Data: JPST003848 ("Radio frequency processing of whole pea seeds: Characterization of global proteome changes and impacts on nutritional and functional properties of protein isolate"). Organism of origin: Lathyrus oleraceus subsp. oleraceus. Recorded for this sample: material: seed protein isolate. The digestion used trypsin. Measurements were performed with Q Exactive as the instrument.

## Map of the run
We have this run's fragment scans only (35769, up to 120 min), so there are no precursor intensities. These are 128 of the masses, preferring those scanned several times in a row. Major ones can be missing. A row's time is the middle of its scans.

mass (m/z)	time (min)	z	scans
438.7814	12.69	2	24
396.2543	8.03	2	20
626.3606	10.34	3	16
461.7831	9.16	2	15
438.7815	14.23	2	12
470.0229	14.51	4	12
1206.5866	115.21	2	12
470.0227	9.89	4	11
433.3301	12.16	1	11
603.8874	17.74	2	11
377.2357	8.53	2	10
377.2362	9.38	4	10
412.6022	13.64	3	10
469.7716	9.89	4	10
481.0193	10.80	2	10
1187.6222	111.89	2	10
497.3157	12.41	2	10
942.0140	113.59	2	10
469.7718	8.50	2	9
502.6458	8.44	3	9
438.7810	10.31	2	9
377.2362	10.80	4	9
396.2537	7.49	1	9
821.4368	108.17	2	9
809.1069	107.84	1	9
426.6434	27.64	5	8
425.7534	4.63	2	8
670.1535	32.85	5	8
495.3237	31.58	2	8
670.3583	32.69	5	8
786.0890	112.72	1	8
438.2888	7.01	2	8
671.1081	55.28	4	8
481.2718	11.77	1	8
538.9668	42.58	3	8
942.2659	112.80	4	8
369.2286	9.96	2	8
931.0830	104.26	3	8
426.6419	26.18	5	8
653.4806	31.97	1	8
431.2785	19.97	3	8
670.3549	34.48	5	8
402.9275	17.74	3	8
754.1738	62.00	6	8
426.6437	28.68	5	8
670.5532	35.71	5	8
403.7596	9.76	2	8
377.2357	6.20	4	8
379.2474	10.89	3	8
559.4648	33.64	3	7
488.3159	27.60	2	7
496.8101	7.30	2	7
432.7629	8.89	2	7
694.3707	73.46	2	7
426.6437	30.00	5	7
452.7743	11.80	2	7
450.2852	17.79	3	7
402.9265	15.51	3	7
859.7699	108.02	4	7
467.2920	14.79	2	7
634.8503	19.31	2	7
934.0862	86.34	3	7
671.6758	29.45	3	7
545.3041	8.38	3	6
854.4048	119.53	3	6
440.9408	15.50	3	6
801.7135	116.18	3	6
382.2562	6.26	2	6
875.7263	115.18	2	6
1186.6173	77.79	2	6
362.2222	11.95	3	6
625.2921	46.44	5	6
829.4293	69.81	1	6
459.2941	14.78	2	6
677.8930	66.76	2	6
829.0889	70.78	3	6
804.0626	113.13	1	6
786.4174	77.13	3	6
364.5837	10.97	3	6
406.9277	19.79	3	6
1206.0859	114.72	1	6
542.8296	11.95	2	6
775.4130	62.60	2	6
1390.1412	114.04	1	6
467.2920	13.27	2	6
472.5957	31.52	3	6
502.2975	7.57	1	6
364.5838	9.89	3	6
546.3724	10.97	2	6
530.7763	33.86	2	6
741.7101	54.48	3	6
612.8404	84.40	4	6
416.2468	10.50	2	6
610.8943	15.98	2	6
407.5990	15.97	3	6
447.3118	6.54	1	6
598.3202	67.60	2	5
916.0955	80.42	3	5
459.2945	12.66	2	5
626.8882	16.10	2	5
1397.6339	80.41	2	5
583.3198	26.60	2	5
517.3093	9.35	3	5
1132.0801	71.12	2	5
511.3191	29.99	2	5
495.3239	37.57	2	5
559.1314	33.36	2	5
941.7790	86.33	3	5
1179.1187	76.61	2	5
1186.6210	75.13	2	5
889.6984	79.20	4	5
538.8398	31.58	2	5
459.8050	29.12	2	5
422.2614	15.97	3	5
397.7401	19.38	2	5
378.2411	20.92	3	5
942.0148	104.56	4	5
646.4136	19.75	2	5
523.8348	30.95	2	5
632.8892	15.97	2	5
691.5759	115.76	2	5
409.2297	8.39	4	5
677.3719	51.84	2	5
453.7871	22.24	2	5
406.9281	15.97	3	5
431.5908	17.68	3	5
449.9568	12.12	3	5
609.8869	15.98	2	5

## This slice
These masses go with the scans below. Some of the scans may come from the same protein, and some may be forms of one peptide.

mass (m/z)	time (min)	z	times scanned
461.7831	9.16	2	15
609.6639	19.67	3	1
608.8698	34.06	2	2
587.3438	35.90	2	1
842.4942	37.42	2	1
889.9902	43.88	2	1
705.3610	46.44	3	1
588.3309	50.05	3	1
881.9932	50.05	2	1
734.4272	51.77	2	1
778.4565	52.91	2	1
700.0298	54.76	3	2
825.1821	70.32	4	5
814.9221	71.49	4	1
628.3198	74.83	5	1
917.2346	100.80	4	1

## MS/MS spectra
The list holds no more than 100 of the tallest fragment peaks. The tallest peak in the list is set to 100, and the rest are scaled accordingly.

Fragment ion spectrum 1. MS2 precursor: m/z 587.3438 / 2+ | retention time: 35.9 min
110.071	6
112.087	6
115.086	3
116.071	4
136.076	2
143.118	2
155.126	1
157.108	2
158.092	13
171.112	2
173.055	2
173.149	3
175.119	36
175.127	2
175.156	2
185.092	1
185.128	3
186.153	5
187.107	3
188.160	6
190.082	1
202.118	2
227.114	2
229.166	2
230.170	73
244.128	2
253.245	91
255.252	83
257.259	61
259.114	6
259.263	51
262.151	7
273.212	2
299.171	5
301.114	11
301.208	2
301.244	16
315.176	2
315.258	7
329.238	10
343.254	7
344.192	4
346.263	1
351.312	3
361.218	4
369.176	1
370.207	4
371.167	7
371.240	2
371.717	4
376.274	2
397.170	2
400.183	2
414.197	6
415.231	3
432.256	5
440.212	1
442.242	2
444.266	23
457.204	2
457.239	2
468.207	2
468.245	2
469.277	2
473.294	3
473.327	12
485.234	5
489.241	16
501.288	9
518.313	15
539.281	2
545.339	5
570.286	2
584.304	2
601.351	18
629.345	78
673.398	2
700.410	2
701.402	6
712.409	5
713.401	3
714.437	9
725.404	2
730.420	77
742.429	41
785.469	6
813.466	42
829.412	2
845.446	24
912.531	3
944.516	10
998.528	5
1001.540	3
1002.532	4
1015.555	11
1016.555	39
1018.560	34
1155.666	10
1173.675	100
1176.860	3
Matches:
* (tmt)-VDGQLAVSR: almost certain, 99%
Protein: protein-serine/threonine phosphatase (KIW84_044255, A0A9D4XI04)
Fragment assignments: [(175.12, "y1"), (262.15, "y2"), (361.22, "y3"), (432.26, "y4"), (545.34, "y5"), (673.40, "y6"), (730.42, "y7"), (845.45, "y8"), (329.24, "b1"), (444.27, "b2"), (501.29, "b3"), (629.35, "b4"), (742.43, "b5"), (813.47, "b6"), (912.53, "b7"), (157.11, "y1-H2O"), (158.09, "y1-NH3"), (344.19, "y3-NH3"), (415.23, "y4-NH3"), (712.41, "y7-H2O"), (725.40, "b5-NH3"), (301.24, "a1"), (473.29, "a3"), (601.35, "a4"), (714.44, "a5"), (785.47, "a6"), (1173.68, "prec"), (299.17, "int GQL"), (301.11, "int DGQ"), (370.21, "int GQLA"), (414.20, "int DGQL"), (112.09, "immonium R-NH3"), (230.17, "cleaved tag")]

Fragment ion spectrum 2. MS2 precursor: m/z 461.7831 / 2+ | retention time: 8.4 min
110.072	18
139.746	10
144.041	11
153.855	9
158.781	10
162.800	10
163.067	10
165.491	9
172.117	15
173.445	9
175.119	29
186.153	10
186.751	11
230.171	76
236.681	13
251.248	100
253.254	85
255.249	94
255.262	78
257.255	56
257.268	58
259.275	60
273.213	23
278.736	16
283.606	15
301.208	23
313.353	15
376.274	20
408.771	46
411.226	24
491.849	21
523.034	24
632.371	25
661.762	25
Matches: no peptide assigned

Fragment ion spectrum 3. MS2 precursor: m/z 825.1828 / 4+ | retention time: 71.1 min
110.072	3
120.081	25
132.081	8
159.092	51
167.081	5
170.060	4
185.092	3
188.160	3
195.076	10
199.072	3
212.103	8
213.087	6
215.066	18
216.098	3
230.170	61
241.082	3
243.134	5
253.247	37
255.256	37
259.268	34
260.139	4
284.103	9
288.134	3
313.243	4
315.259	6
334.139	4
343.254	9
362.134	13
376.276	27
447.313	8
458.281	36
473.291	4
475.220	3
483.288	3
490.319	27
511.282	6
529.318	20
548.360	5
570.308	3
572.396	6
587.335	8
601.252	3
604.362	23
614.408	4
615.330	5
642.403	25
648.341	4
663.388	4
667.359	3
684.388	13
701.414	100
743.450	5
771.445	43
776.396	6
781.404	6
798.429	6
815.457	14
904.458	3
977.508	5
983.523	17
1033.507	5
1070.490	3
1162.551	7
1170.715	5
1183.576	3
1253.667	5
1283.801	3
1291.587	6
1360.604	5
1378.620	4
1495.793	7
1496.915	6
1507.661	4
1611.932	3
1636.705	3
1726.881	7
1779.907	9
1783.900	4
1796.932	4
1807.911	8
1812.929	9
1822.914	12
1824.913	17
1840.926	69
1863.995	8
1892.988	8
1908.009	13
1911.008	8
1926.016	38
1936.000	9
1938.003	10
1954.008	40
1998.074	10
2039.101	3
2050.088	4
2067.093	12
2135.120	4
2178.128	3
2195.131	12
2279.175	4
Matches: none found

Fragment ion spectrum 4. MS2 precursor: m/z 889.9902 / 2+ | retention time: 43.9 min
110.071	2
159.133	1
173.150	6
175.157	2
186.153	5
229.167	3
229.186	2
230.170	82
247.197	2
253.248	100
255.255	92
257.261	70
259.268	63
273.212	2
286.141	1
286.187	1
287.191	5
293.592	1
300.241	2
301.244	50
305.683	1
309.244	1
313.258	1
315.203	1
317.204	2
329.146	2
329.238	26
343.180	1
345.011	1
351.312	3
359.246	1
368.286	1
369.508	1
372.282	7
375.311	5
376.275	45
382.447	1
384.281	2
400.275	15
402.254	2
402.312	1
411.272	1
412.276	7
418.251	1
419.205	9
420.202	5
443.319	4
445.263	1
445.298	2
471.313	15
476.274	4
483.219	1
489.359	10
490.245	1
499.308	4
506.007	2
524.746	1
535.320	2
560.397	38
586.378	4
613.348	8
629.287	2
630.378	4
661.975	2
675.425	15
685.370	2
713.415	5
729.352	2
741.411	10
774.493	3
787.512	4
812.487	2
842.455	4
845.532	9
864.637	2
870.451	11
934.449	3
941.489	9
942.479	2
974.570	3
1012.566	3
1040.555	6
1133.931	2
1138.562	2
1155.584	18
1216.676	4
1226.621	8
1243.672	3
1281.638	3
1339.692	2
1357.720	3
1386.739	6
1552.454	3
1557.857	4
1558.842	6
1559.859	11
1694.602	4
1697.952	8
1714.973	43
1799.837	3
Matches:
* (tmt)-VM(ox)SNQEAVDAIK(tmt): almost certain, 99%
Protein: protein-serine/threonine phosphatase (KIW84_044255, A0A9D4XI04)
Fragment assignments: [(376.28, "y1"), (489.36, "y2"), (560.40, "y3"), (675.43, "y4"), (774.49, "y5"), (845.53, "y6"), (974.57, "y7"), (1216.68, "y9"), (329.24, "b1"), (476.27, "b2"), (934.45, "b6"), (359.25, "y1-NH3"), (1386.74, "y11-CH4SO"), (412.28, "b2-CH4SO"), (499.31, "b3-CH4SO"), (613.35, "b4-CH4SO"), (741.41, "b5-CH4SO"), (870.45, "b6-CH4SO"), (941.49, "b7-CH4SO"), (1040.56, "b8-CH4SO"), (1155.58, "b9-CH4SO"), (1226.62, "b10-CH4SO"), (301.24, "a1"), (286.14, "int AVD"), (329.15, "int QEA"), (230.17, "cleaved tag")]

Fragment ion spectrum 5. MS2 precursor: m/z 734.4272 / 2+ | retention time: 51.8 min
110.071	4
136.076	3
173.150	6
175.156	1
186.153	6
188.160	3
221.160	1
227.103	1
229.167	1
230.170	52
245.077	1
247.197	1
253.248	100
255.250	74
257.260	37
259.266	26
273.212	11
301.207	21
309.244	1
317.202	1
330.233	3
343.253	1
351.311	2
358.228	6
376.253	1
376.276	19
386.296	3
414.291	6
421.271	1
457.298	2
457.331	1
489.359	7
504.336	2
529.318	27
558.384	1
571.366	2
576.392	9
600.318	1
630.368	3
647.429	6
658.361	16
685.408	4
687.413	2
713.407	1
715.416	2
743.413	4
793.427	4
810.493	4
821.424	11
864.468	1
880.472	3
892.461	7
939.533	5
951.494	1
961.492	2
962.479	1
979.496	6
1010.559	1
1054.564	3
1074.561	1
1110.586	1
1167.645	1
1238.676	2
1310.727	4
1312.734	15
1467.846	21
Matches:
* (tmt)-AIDEYASLK(tmt): almost certain, 99%
Protein: 26S proteasome non-ATPase regulatory subunit 1 homolog (KIW84_070205, A0A9D4ZTB4)
Fragment assignments: [(376.28, "y1"), (489.36, "y2"), (576.39, "y3"), (647.43, "y4"), (810.49, "y5"), (939.53, "y6"), (1054.56, "y7"), (1167.65, "y8"), (301.21, "b1"), (414.29, "b2"), (529.32, "b3"), (658.36, "b4"), (821.42, "b5"), (892.46, "b6"), (979.50, "b7"), (558.38, "y3-H2O"), (1074.56, "b8-H2O"), (273.21, "a1"), (386.30, "a2"), (630.37, "a4"), (793.43, "a5"), (864.47, "a6"), (951.49, "a7"), (1467.85, "prec"), (136.08, "immonium Y"), (230.17, "cleaved tag")]

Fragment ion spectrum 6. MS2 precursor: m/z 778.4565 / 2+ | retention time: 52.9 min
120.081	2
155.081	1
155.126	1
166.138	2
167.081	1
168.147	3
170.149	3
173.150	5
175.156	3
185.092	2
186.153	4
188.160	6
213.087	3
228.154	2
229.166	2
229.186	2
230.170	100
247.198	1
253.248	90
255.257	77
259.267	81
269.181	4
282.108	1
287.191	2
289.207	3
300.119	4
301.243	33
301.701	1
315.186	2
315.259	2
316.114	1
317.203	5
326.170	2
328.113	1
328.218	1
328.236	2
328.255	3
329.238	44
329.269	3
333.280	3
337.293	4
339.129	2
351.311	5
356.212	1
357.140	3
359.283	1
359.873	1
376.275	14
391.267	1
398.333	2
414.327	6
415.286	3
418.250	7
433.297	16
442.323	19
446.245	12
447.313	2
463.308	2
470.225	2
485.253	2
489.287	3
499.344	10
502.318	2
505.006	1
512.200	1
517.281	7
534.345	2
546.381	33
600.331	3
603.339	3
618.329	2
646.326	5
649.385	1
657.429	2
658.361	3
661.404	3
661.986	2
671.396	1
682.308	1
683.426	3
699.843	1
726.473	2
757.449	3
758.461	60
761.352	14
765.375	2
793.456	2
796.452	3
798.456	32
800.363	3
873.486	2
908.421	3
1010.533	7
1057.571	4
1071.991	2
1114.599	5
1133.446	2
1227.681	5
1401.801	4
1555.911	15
Matches:
* (tmt)-VLGPSDPDLGK(tmt): almost certain, 99%
Protein: protein-serine/threonine phosphatase (KIW84_044255, A0A9D4XI04)
Fragment assignments: [(376.28, "y1"), (433.30, "y2"), (546.38, "y3"), (661.40, "y4"), (758.46, "y5"), (873.49, "y6"), (1057.57, "y8"), (1114.60, "y9"), (1227.68, "y10"), (329.24, "b1"), (442.32, "b2"), (499.34, "b3"), (683.43, "b5"), (798.46, "b6"), (1010.53, "b8"), (415.29, "y2-H2O"), (301.24, "a1"), (414.33, "a2"), (1555.91, "prec"), (282.11, "int PSD-H2O"), (300.12, "int PSD"), (326.17, "int PDL"), (328.11, "int DPD"), (357.14, "int GPSD"), (512.20, "int PSDPD"), (230.17, "cleaved tag")]

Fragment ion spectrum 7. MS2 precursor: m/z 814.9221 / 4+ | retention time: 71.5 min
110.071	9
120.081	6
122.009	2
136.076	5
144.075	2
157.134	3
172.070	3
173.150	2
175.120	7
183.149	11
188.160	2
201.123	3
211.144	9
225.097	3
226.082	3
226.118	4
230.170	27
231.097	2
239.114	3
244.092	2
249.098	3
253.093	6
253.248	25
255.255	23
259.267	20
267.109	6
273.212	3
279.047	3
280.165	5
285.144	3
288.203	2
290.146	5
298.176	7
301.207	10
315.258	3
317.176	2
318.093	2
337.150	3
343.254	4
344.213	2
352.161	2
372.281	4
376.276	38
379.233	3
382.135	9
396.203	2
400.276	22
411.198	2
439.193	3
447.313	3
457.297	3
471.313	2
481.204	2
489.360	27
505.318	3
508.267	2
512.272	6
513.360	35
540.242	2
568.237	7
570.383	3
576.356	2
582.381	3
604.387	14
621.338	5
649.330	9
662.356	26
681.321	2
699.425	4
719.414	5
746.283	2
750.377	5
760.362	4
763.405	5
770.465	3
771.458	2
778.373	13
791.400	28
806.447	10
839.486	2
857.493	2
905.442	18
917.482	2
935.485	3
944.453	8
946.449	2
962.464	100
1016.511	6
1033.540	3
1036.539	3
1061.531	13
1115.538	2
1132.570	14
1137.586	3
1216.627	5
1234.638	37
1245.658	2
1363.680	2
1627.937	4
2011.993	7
Matches:
* [+229.1629]-AVLC[+45.9877]ENGVAIPLSVDHEPTTESDDIK[+229.1629]: highly likely, 90%
Protein: protein-serine/threonine phosphatase (KIW84_044255, A0A9D4XI04)
Fragment assignments: [(376.28, "y1"), (489.36, "y2"), (604.39, "y3"), (719.41, "y4"), (806.45, "y5"), (935.49, "y6"), (1036.54, "y7"), (1137.59, "y8"), (1234.64, "y9"), (1363.68, "y10"), (2011.99, "y16"), (301.21, "b1"), (400.28, "b2"), (513.36, "b3"), (662.36, "b4"), (791.40, "b5"), (905.44, "b6"), (962.46, "b7"), (1061.53, "b8"), (1132.57, "b9"), (1245.66, "b10"), (917.48, "y6-H2O"), (1216.63, "y9-H2O"), (944.45, "b7-H2O"), (1115.54, "b9-NH3"), (273.21, "a1"), (372.28, "a2"), (763.41, "a5"), (1033.54, "a8"), (172.07, "int NG"), (183.15, "int IP-CO"), (201.12, "int LS"), (211.14, "int IP"), (225.10, "int DH-CO"), (226.08, "int EN-H2O"), (231.10, "int TE"), (239.11, "int HE-CO"), (244.09, "int EN"), (249.10, "int HE-H2O"), (253.09, "int DH"), (267.11, "int HE"), (279.05, "int C[+45.9877]E"), (280.17, "int PLS-H2O"), (298.18, "int PLS"), (318.09, "int SDD"), (352.16, "int VDH"), (382.14, "int DHE"), (439.19, "int SVDH"), (481.20, "int VDHE"), (512.27, "int PLSVD"), (649.33, "int PLSVDH"), (110.07, "immonium H"), (230.17, "cleaved tag")]

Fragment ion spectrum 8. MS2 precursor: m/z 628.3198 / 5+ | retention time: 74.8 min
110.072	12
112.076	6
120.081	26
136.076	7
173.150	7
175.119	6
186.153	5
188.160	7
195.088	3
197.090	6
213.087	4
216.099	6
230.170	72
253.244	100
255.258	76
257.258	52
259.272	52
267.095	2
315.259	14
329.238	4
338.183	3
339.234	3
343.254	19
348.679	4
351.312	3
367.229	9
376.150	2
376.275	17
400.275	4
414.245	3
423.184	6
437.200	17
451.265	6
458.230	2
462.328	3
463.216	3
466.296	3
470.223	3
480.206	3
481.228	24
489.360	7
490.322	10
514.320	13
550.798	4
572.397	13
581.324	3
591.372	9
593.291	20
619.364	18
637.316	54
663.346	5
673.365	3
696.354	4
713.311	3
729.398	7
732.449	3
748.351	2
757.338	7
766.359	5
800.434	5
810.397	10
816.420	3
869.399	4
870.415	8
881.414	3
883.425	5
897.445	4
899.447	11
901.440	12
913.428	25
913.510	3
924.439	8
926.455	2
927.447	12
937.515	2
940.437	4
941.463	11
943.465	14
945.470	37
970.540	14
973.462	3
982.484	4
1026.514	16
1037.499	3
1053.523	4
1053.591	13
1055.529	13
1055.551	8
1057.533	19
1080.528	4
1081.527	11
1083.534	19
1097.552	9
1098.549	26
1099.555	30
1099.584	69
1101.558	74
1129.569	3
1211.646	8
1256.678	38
Matches:
* (tmt)-HVDDNELGLFAIFDGHAGHTVPDYLR: highly likely, 90%
Protein: protein-serine/threonine phosphatase (KIW84_044255, A0A9D4XI04)
Fragment assignments: [(175.12, "y1"), (451.27, "y3"), (663.35, "y5"), (1057.53, "y9"), (367.23, "b1"), (466.30, "b2"), (581.32, "b3"), (696.35, "b4"), (348.68, "b4 2+"), (810.40, "b5"), (470.22, "b6 2+"), (899.45, "b14-H2O 2+"), (339.23, "a1"), (110.07, "immonium H"), (120.08, "immonium F"), (136.08, "immonium Y"), (230.17, "cleaved tag")]

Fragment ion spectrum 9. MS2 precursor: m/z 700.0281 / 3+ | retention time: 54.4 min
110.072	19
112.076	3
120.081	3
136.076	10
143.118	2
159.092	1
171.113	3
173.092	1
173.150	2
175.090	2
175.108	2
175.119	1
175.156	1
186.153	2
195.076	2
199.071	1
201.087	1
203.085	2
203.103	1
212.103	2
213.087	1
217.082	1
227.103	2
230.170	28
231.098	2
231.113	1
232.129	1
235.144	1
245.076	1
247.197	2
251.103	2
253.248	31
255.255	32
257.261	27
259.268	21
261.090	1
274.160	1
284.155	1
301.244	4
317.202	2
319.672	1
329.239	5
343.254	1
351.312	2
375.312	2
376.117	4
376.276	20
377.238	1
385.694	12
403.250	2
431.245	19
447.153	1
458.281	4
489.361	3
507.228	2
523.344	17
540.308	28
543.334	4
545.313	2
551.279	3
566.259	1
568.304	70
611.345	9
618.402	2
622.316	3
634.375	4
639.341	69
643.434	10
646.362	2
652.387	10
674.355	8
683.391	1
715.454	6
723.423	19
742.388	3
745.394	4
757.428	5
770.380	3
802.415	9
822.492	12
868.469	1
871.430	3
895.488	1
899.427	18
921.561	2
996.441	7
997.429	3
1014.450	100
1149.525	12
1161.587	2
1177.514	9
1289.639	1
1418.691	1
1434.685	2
Matches:
* (tmt)-SNHAMEDYVVAEFK(tmt): almost certain, 99%
Protein: protein-serine/threonine phosphatase (KIW84_044255, A0A9D4XI04)
Fragment assignments: [(376.28, "y1"), (523.34, "y2"), (652.39, "y3"), (723.42, "y4"), (822.49, "y5"), (921.56, "y6"), (317.20, "b1"), (431.25, "b2"), (568.30, "b3"), (639.34, "b4"), (770.38, "b5"), (385.69, "b5 2+"), (899.43, "b6"), (1014.45, "b7"), (1177.51, "b8"), (634.38, "y3-H2O"), (551.28, "b3-NH3"), (622.32, "b4-NH3"), (996.44, "b7-H2O"), (997.43, "b7-NH3"), (403.25, "a2"), (540.31, "a3"), (611.35, "a4"), (742.39, "a5"), (871.43, "a6"), (1149.53, "a8"), (143.12, "int VA-CO"), (171.11, "int VA"), (173.09, "int AE-CO"), (175.09, "int AM-CO"), (201.09, "int AE"), (203.09, "int AM"), (217.08, "int ED-CO"), (245.08, "int ED"), (261.09, "int ME"), (376.12, "int MED"), (447.15, "int AMED"), (110.07, "immonium H"), (120.08, "immonium F"), (136.08, "immonium Y"), (230.17, "cleaved tag")]

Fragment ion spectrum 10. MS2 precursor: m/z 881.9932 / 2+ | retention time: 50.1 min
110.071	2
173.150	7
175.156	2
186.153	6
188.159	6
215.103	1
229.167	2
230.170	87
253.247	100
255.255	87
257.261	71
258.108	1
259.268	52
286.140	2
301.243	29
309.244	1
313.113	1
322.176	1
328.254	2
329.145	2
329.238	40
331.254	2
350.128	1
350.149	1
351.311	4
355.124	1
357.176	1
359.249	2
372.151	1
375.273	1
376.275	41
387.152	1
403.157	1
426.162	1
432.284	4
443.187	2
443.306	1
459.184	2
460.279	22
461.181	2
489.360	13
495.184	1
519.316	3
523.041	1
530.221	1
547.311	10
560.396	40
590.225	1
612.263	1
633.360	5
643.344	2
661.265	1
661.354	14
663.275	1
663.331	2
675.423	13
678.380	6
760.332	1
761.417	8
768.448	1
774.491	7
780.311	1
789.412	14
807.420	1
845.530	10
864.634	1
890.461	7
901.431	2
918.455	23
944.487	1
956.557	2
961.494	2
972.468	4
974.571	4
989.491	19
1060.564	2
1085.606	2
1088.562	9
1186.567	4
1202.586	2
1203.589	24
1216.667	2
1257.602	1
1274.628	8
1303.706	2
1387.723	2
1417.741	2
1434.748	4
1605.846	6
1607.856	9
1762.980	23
Compared with scan 4, this peptide measures about 15.99 Da lighter. The peaks in common include that scan's y1, y2, y3, y4, y5, y6, y7 and y9. Moved by the same mass: scan 4's b2 to 460.28, b6 to 918.46.
Matches:
* (tmt)-VMSNQEAVDAIK(tmt): almost certain, 99%
Protein: protein-serine/threonine phosphatase (KIW84_044255, A0A9D4XI04)
Fragment assignments: [(376.28, "y1"), (489.36, "y2"), (560.40, "y3"), (675.42, "y4"), (774.49, "y5"), (845.53, "y6"), (974.57, "y7"), (1216.67, "y9"), (1303.71, "y10"), (1434.75, "y11"), (329.24, "b1"), (460.28, "b2"), (547.31, "b3"), (661.35, "b4"), (789.41, "b5"), (918.46, "b6"), (989.49, "b7"), (1088.56, "b8"), (1203.59, "b9"), (1274.63, "b10"), (359.25, "y1-NH3"), (956.56, "y7-H2O"), (1085.61, "y8-NH3"), (643.34, "b4-H2O"), (901.43, "b6-NH3"), (972.47, "b7-NH3"), (1186.57, "b9-NH3"), (1257.60, "b10-NH3"), (301.24, "a1"), (432.28, "a2"), (519.32, "a3"), (633.36, "a4"), (761.42, "a5"), (890.46, "a6"), (961.49, "a7"), (1060.56, "a8"), (1762.98, "prec"), (215.10, "int VD"), (258.11, "int QE"), (286.14, "int AVD"), (329.15, "int QEA"), (357.18, "int AVDA"), (372.15, "int NQE"), (443.19, "int NQEA"), (459.18, "int SNQE"), (461.18, "int MSNQ"), (230.17, "cleaved tag")]

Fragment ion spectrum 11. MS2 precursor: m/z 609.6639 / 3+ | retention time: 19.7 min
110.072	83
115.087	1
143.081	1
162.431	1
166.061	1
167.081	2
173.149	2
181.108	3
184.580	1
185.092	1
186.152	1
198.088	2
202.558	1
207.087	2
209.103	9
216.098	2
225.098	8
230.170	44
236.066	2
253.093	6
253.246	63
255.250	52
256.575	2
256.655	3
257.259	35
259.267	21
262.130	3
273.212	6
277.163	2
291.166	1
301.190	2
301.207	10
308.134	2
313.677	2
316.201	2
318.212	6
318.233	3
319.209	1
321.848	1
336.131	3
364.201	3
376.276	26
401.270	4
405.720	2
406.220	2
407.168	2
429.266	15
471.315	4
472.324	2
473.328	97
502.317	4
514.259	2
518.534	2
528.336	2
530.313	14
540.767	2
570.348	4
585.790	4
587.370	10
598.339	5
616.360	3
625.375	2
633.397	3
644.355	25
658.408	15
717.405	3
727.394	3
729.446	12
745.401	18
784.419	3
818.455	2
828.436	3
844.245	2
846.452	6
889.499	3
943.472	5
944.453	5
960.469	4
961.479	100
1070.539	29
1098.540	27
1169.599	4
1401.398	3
Matches: unidentified

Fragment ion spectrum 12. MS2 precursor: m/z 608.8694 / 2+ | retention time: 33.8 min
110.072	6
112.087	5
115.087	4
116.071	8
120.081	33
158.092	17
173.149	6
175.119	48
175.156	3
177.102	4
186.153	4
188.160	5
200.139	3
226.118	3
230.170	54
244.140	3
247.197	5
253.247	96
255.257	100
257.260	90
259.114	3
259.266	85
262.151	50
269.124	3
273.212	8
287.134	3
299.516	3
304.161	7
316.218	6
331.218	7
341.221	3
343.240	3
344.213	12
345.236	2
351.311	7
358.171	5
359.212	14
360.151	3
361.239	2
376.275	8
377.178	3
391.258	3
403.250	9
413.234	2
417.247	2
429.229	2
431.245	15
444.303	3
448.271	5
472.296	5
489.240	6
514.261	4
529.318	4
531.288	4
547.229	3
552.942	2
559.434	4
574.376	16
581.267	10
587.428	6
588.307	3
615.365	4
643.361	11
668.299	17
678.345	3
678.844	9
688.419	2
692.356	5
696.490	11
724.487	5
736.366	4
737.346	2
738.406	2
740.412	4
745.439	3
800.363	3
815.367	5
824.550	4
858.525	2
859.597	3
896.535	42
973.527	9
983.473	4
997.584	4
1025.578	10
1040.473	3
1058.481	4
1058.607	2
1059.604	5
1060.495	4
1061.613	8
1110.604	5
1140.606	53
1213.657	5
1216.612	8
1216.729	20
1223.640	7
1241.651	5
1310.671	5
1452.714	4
Matches:
* (tmt)-ELGNPTK(tmt): highly likely, 90%
Protein: Leucine-rich repeat-containing N-terminal plant-type domain-containing protein (KIW84_072468, A0A9D4VMD1)
Fragment assignments: [(376.28, "y1"), (574.38, "y3"), (688.42, "y4"), (745.44, "y5"), (858.53, "y6"), (359.21, "b1"), (472.30, "b2"), (529.32, "b3"), (643.36, "b4"), (740.41, "b5"), (331.22, "a1"), (444.30, "a2"), (615.37, "a4"), (1216.73, "prec"), (230.17, "cleaved tag")]
Another precursor seems to contribute: (tmt)-K(tmt)HGDEDTNNM(ox)FSGFDSR (4+, m/z 608.54): y1 175.12, y2 262.15, y3 377.18, y5 581.27, y6 668.30, b2 724.49, y7 815.37, b4 896.54, b5 1025.58, b6 1140.61, b7 1241.65

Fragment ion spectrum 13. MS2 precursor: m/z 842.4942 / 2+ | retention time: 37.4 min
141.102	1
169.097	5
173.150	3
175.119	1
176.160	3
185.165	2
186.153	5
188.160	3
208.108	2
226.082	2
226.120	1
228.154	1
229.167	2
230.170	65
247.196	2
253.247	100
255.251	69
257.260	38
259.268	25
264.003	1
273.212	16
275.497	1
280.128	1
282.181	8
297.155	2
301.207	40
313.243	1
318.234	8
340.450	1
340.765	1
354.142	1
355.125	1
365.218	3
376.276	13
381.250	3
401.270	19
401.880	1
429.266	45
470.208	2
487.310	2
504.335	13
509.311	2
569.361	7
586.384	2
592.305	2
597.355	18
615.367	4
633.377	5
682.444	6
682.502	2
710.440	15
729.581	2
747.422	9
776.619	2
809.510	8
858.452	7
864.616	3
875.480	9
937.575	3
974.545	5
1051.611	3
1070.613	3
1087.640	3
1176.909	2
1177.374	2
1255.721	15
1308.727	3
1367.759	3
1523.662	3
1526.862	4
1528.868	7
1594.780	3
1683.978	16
Matches:
* (tmt)-AQPALVQNEQK(tmt): almost certain, 99%
Protein: 26S proteasome non-ATPase regulatory subunit 13 B (KIW84_024065, A0A9D4YEL6)
Fragment assignments: [(376.28, "y1"), (504.34, "y2"), (633.38, "y3"), (747.42, "y4"), (875.48, "y5"), (974.55, "y6"), (1087.64, "y7"), (1255.72, "y9"), (301.21, "b1"), (429.27, "b2"), (597.36, "b4"), (710.44, "b5"), (809.51, "b6"), (937.58, "b7"), (1051.61, "b8"), (487.31, "y2-NH3"), (615.37, "y3-H2O"), (858.45, "y5-NH3"), (1070.61, "y7-NH3"), (273.21, "a1"), (401.27, "a2"), (569.36, "a4"), (682.44, "a5"), (1683.98, "prec"), (282.18, "int PAL"), (297.16, "int QPA"), (381.25, "int PALV"), (509.31, "int PALVQ"), (230.17, "cleaved tag")]

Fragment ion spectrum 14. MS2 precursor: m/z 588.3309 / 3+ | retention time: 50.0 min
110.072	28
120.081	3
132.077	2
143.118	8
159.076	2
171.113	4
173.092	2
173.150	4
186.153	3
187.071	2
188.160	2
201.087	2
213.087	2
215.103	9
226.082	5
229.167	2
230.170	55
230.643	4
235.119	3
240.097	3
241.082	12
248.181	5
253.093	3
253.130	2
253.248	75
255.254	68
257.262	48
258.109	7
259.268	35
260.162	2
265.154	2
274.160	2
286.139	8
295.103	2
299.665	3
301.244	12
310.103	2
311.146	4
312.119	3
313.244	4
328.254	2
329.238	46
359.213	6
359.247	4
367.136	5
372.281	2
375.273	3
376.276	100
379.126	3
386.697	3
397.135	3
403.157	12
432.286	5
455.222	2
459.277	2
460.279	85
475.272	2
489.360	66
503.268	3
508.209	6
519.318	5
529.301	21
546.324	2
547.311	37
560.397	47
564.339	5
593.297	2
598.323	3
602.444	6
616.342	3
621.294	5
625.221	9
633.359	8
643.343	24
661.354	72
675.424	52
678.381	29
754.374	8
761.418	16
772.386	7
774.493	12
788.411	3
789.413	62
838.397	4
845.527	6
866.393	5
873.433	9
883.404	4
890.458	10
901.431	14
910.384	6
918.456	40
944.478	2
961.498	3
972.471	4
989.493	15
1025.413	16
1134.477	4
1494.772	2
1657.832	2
Same neutral mass as scan 10, at another charge and at about the same time. Recurring here: that scan's b6, b7, y1, y2, y3, y4, y5 and y6.
Matches:
* (tmt)-VMSNQEAVDAIK(tmt): almost certain, 99%
Protein: protein-serine/threonine phosphatase (KIW84_044255, A0A9D4XI04)
Fragment assignments: [(376.28, "y1"), (489.36, "y2"), (560.40, "y3"), (675.42, "y4"), (774.49, "y5"), (845.53, "y6"), (329.24, "b1"), (460.28, "b2"), (547.31, "b3"), (661.35, "b4"), (789.41, "b5"), (918.46, "b6"), (989.49, "b7"), (359.25, "y1-NH3"), (529.30, "b3-H2O"), (643.34, "b4-H2O"), (772.39, "b5-NH3"), (901.43, "b6-NH3"), (972.47, "b7-NH3"), (301.24, "a1"), (432.29, "a2"), (519.32, "a3"), (633.36, "a4"), (761.42, "a5"), (890.46, "a6"), (961.50, "a7"), (143.12, "int AV-CO"), (159.08, "int DA-CO"), (171.11, "int AV"), (173.09, "int EA-CO"), (187.07, "int DA"), (201.09, "int EA"), (215.10, "int VD"), (240.10, "int QE-H2O"), (258.11, "int QE"), (286.14, "int AVD"), (230.17, "cleaved tag")]

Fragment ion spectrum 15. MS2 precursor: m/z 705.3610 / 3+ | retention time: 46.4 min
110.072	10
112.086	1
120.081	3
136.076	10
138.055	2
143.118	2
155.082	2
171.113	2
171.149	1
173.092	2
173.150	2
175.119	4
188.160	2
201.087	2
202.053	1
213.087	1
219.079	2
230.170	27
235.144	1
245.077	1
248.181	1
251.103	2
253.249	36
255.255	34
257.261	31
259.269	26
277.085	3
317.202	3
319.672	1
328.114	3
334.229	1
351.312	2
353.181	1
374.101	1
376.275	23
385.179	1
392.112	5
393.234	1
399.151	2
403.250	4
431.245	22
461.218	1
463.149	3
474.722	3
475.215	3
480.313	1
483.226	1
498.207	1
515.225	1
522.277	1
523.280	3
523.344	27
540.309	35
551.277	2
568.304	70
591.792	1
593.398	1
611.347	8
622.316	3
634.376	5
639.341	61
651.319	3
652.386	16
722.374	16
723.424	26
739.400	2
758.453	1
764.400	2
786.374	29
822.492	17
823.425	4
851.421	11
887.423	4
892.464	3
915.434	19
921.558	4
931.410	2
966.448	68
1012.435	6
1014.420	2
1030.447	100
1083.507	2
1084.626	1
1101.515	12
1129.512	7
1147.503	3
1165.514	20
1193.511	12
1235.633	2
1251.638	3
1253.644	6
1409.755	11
Against scan 9, the neutral mass is about 16.00 Da heavier. Shared peaks include scan 9's b3, b4, y1, y2, y3, y4, y5 and y6. Shifted by that mass: that scan's b5 to 786.37, b7 to 1030.45, b8 to 1193.51.
Matches:
* (tmt)-SNHAM(ox)EDYVVAEFK(tmt): almost certain, 99%
Protein: protein-serine/threonine phosphatase (KIW84_044255, A0A9D4XI04)
Fragment assignments: [(376.28, "y1"), (523.34, "y2"), (652.39, "y3"), (723.42, "y4"), (822.49, "y5"), (921.56, "y6"), (1084.63, "y7"), (317.20, "b1"), (431.25, "b2"), (568.30, "b3"), (639.34, "b4"), (786.37, "b5"), (1030.45, "b7"), (1193.51, "b8"), (634.38, "y3-H2O"), (551.28, "b3-NH3"), (622.32, "b4-NH3"), (722.37, "b5-CH4SO"), (385.18, "b5-NH3 2+"), (851.42, "b6-CH4SO"), (966.45, "b7-CH4SO"), (1012.44, "b7-H2O"), (1129.51, "b8-CH4SO"), (403.25, "a2"), (540.31, "a3"), (611.35, "a4"), (1165.51, "a8"), (143.12, "int VA-CO"), (171.11, "int VA"), (173.09, "int AE-CO"), (201.09, "int AE"), (219.08, "int AM(ox)"), (245.08, "int ED"), (277.09, "int M(ox)E"), (374.10, "int M(ox)ED-H2O"), (392.11, "int M(ox)ED"), (463.15, "int AM(ox)ED"), (110.07, "immonium H"), (120.08, "immonium F"), (136.08, "immonium Y"), (230.17, "cleaved tag")]

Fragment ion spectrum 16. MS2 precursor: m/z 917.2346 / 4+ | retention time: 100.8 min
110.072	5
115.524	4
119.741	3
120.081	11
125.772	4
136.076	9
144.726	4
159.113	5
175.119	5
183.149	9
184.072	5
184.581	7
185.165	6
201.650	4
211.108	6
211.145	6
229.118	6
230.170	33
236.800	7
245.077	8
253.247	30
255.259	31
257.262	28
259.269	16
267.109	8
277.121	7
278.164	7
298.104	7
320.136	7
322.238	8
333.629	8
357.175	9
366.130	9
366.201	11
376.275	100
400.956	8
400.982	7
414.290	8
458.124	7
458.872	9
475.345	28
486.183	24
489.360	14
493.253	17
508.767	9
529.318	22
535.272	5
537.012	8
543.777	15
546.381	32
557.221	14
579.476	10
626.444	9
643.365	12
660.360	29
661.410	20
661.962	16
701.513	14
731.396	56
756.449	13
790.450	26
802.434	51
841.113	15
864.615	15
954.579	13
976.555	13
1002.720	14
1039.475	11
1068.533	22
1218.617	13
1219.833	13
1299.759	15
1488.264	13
Matches:
* (tmt)-LADMAANSTIVSYDIENLESPILSVEDAVK(tmt): highly likely, 90%
Protein: indole-3-acetaldehyde oxidase (KIW84_020763, A0A9D5B4I1)
Fragment assignments: [(376.28, "y1"), (475.35, "y2"), (546.38, "y3"), (661.41, "y4"), (790.45, "y5"), (976.56, "y7"), (414.29, "b2"), (529.32, "b3"), (660.36, "b4"), (731.40, "b5"), (802.43, "b6"), (357.18, "int IEN"), (366.13, "int SYD"), (136.08, "immonium Y"), (230.17, "cleaved tag")]

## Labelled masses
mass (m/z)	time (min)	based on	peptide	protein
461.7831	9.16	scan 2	unknown	-
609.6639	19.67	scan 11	unknown	-
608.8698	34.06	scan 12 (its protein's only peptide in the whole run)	(tmt)-ELGNPTK(tmt)	Leucine-rich repeat-containing N-terminal plant-type domain-containing protein (A0A9D4VMD1) (rests on one peptide)
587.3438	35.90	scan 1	(tmt)-VDGQLAVSR	protein-serine/threonine phosphatase (A0A9D4XI04)
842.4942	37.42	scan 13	(tmt)-AQPALVQNEQK(tmt)	26S proteasome non-ATPase regulatory subunit 13 B (A0A9D4YEL6)
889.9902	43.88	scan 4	(tmt)-VM(ox)SNQEAVDAIK(tmt)	protein-serine/threonine phosphatase (A0A9D4XI04)
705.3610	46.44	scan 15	(tmt)-SNHAM(ox)EDYVVAEFK(tmt)	protein-serine/threonine phosphatase (A0A9D4XI04)
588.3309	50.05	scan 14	(tmt)-VMSNQEAVDAIK(tmt)	protein-serine/threonine phosphatase (A0A9D4XI04)
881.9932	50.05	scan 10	(tmt)-VMSNQEAVDAIK(tmt)	protein-serine/threonine phosphatase (A0A9D4XI04)
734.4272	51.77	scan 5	(tmt)-AIDEYASLK(tmt)	26S proteasome non-ATPase regulatory subunit 1 homolog (A0A9D4ZTB4)
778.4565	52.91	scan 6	(tmt)-VLGPSDPDLGK(tmt)	protein-serine/threonine phosphatase (A0A9D4XI04)
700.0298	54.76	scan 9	(tmt)-SNHAMEDYVVAEFK(tmt)	protein-serine/threonine phosphatase (A0A9D4XI04)
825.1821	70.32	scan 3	unknown	-
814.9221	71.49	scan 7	[+229.1629]-AVLC[+45.9877]ENGVAIPLSVDHEPTTESDDIK[+229.1629]	protein-serine/threonine phosphatase (A0A9D4XI04)
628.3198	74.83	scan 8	(tmt)-HVDDNELGLFAIFDGHAGHTVPDYLR	protein-serine/threonine phosphatase (A0A9D4XI04)
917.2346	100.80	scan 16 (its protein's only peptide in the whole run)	(tmt)-LADMAANSTIVSYDIENLESPILSVEDAVK(tmt)	indole-3-acetaldehyde oxidase (A0A9D5B4I1) (rests on one peptide)

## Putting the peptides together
- Scans 1, 4, 6, 7, 8, 9, 10, 14 and 15: 6 peptides of protein-serine/threonine phosphatase (KIW84_044255, A0A9D4XI04). These scans cover residues 19-29, 49-88, 155-180, 196-204 and 243-254 of its 287 residues.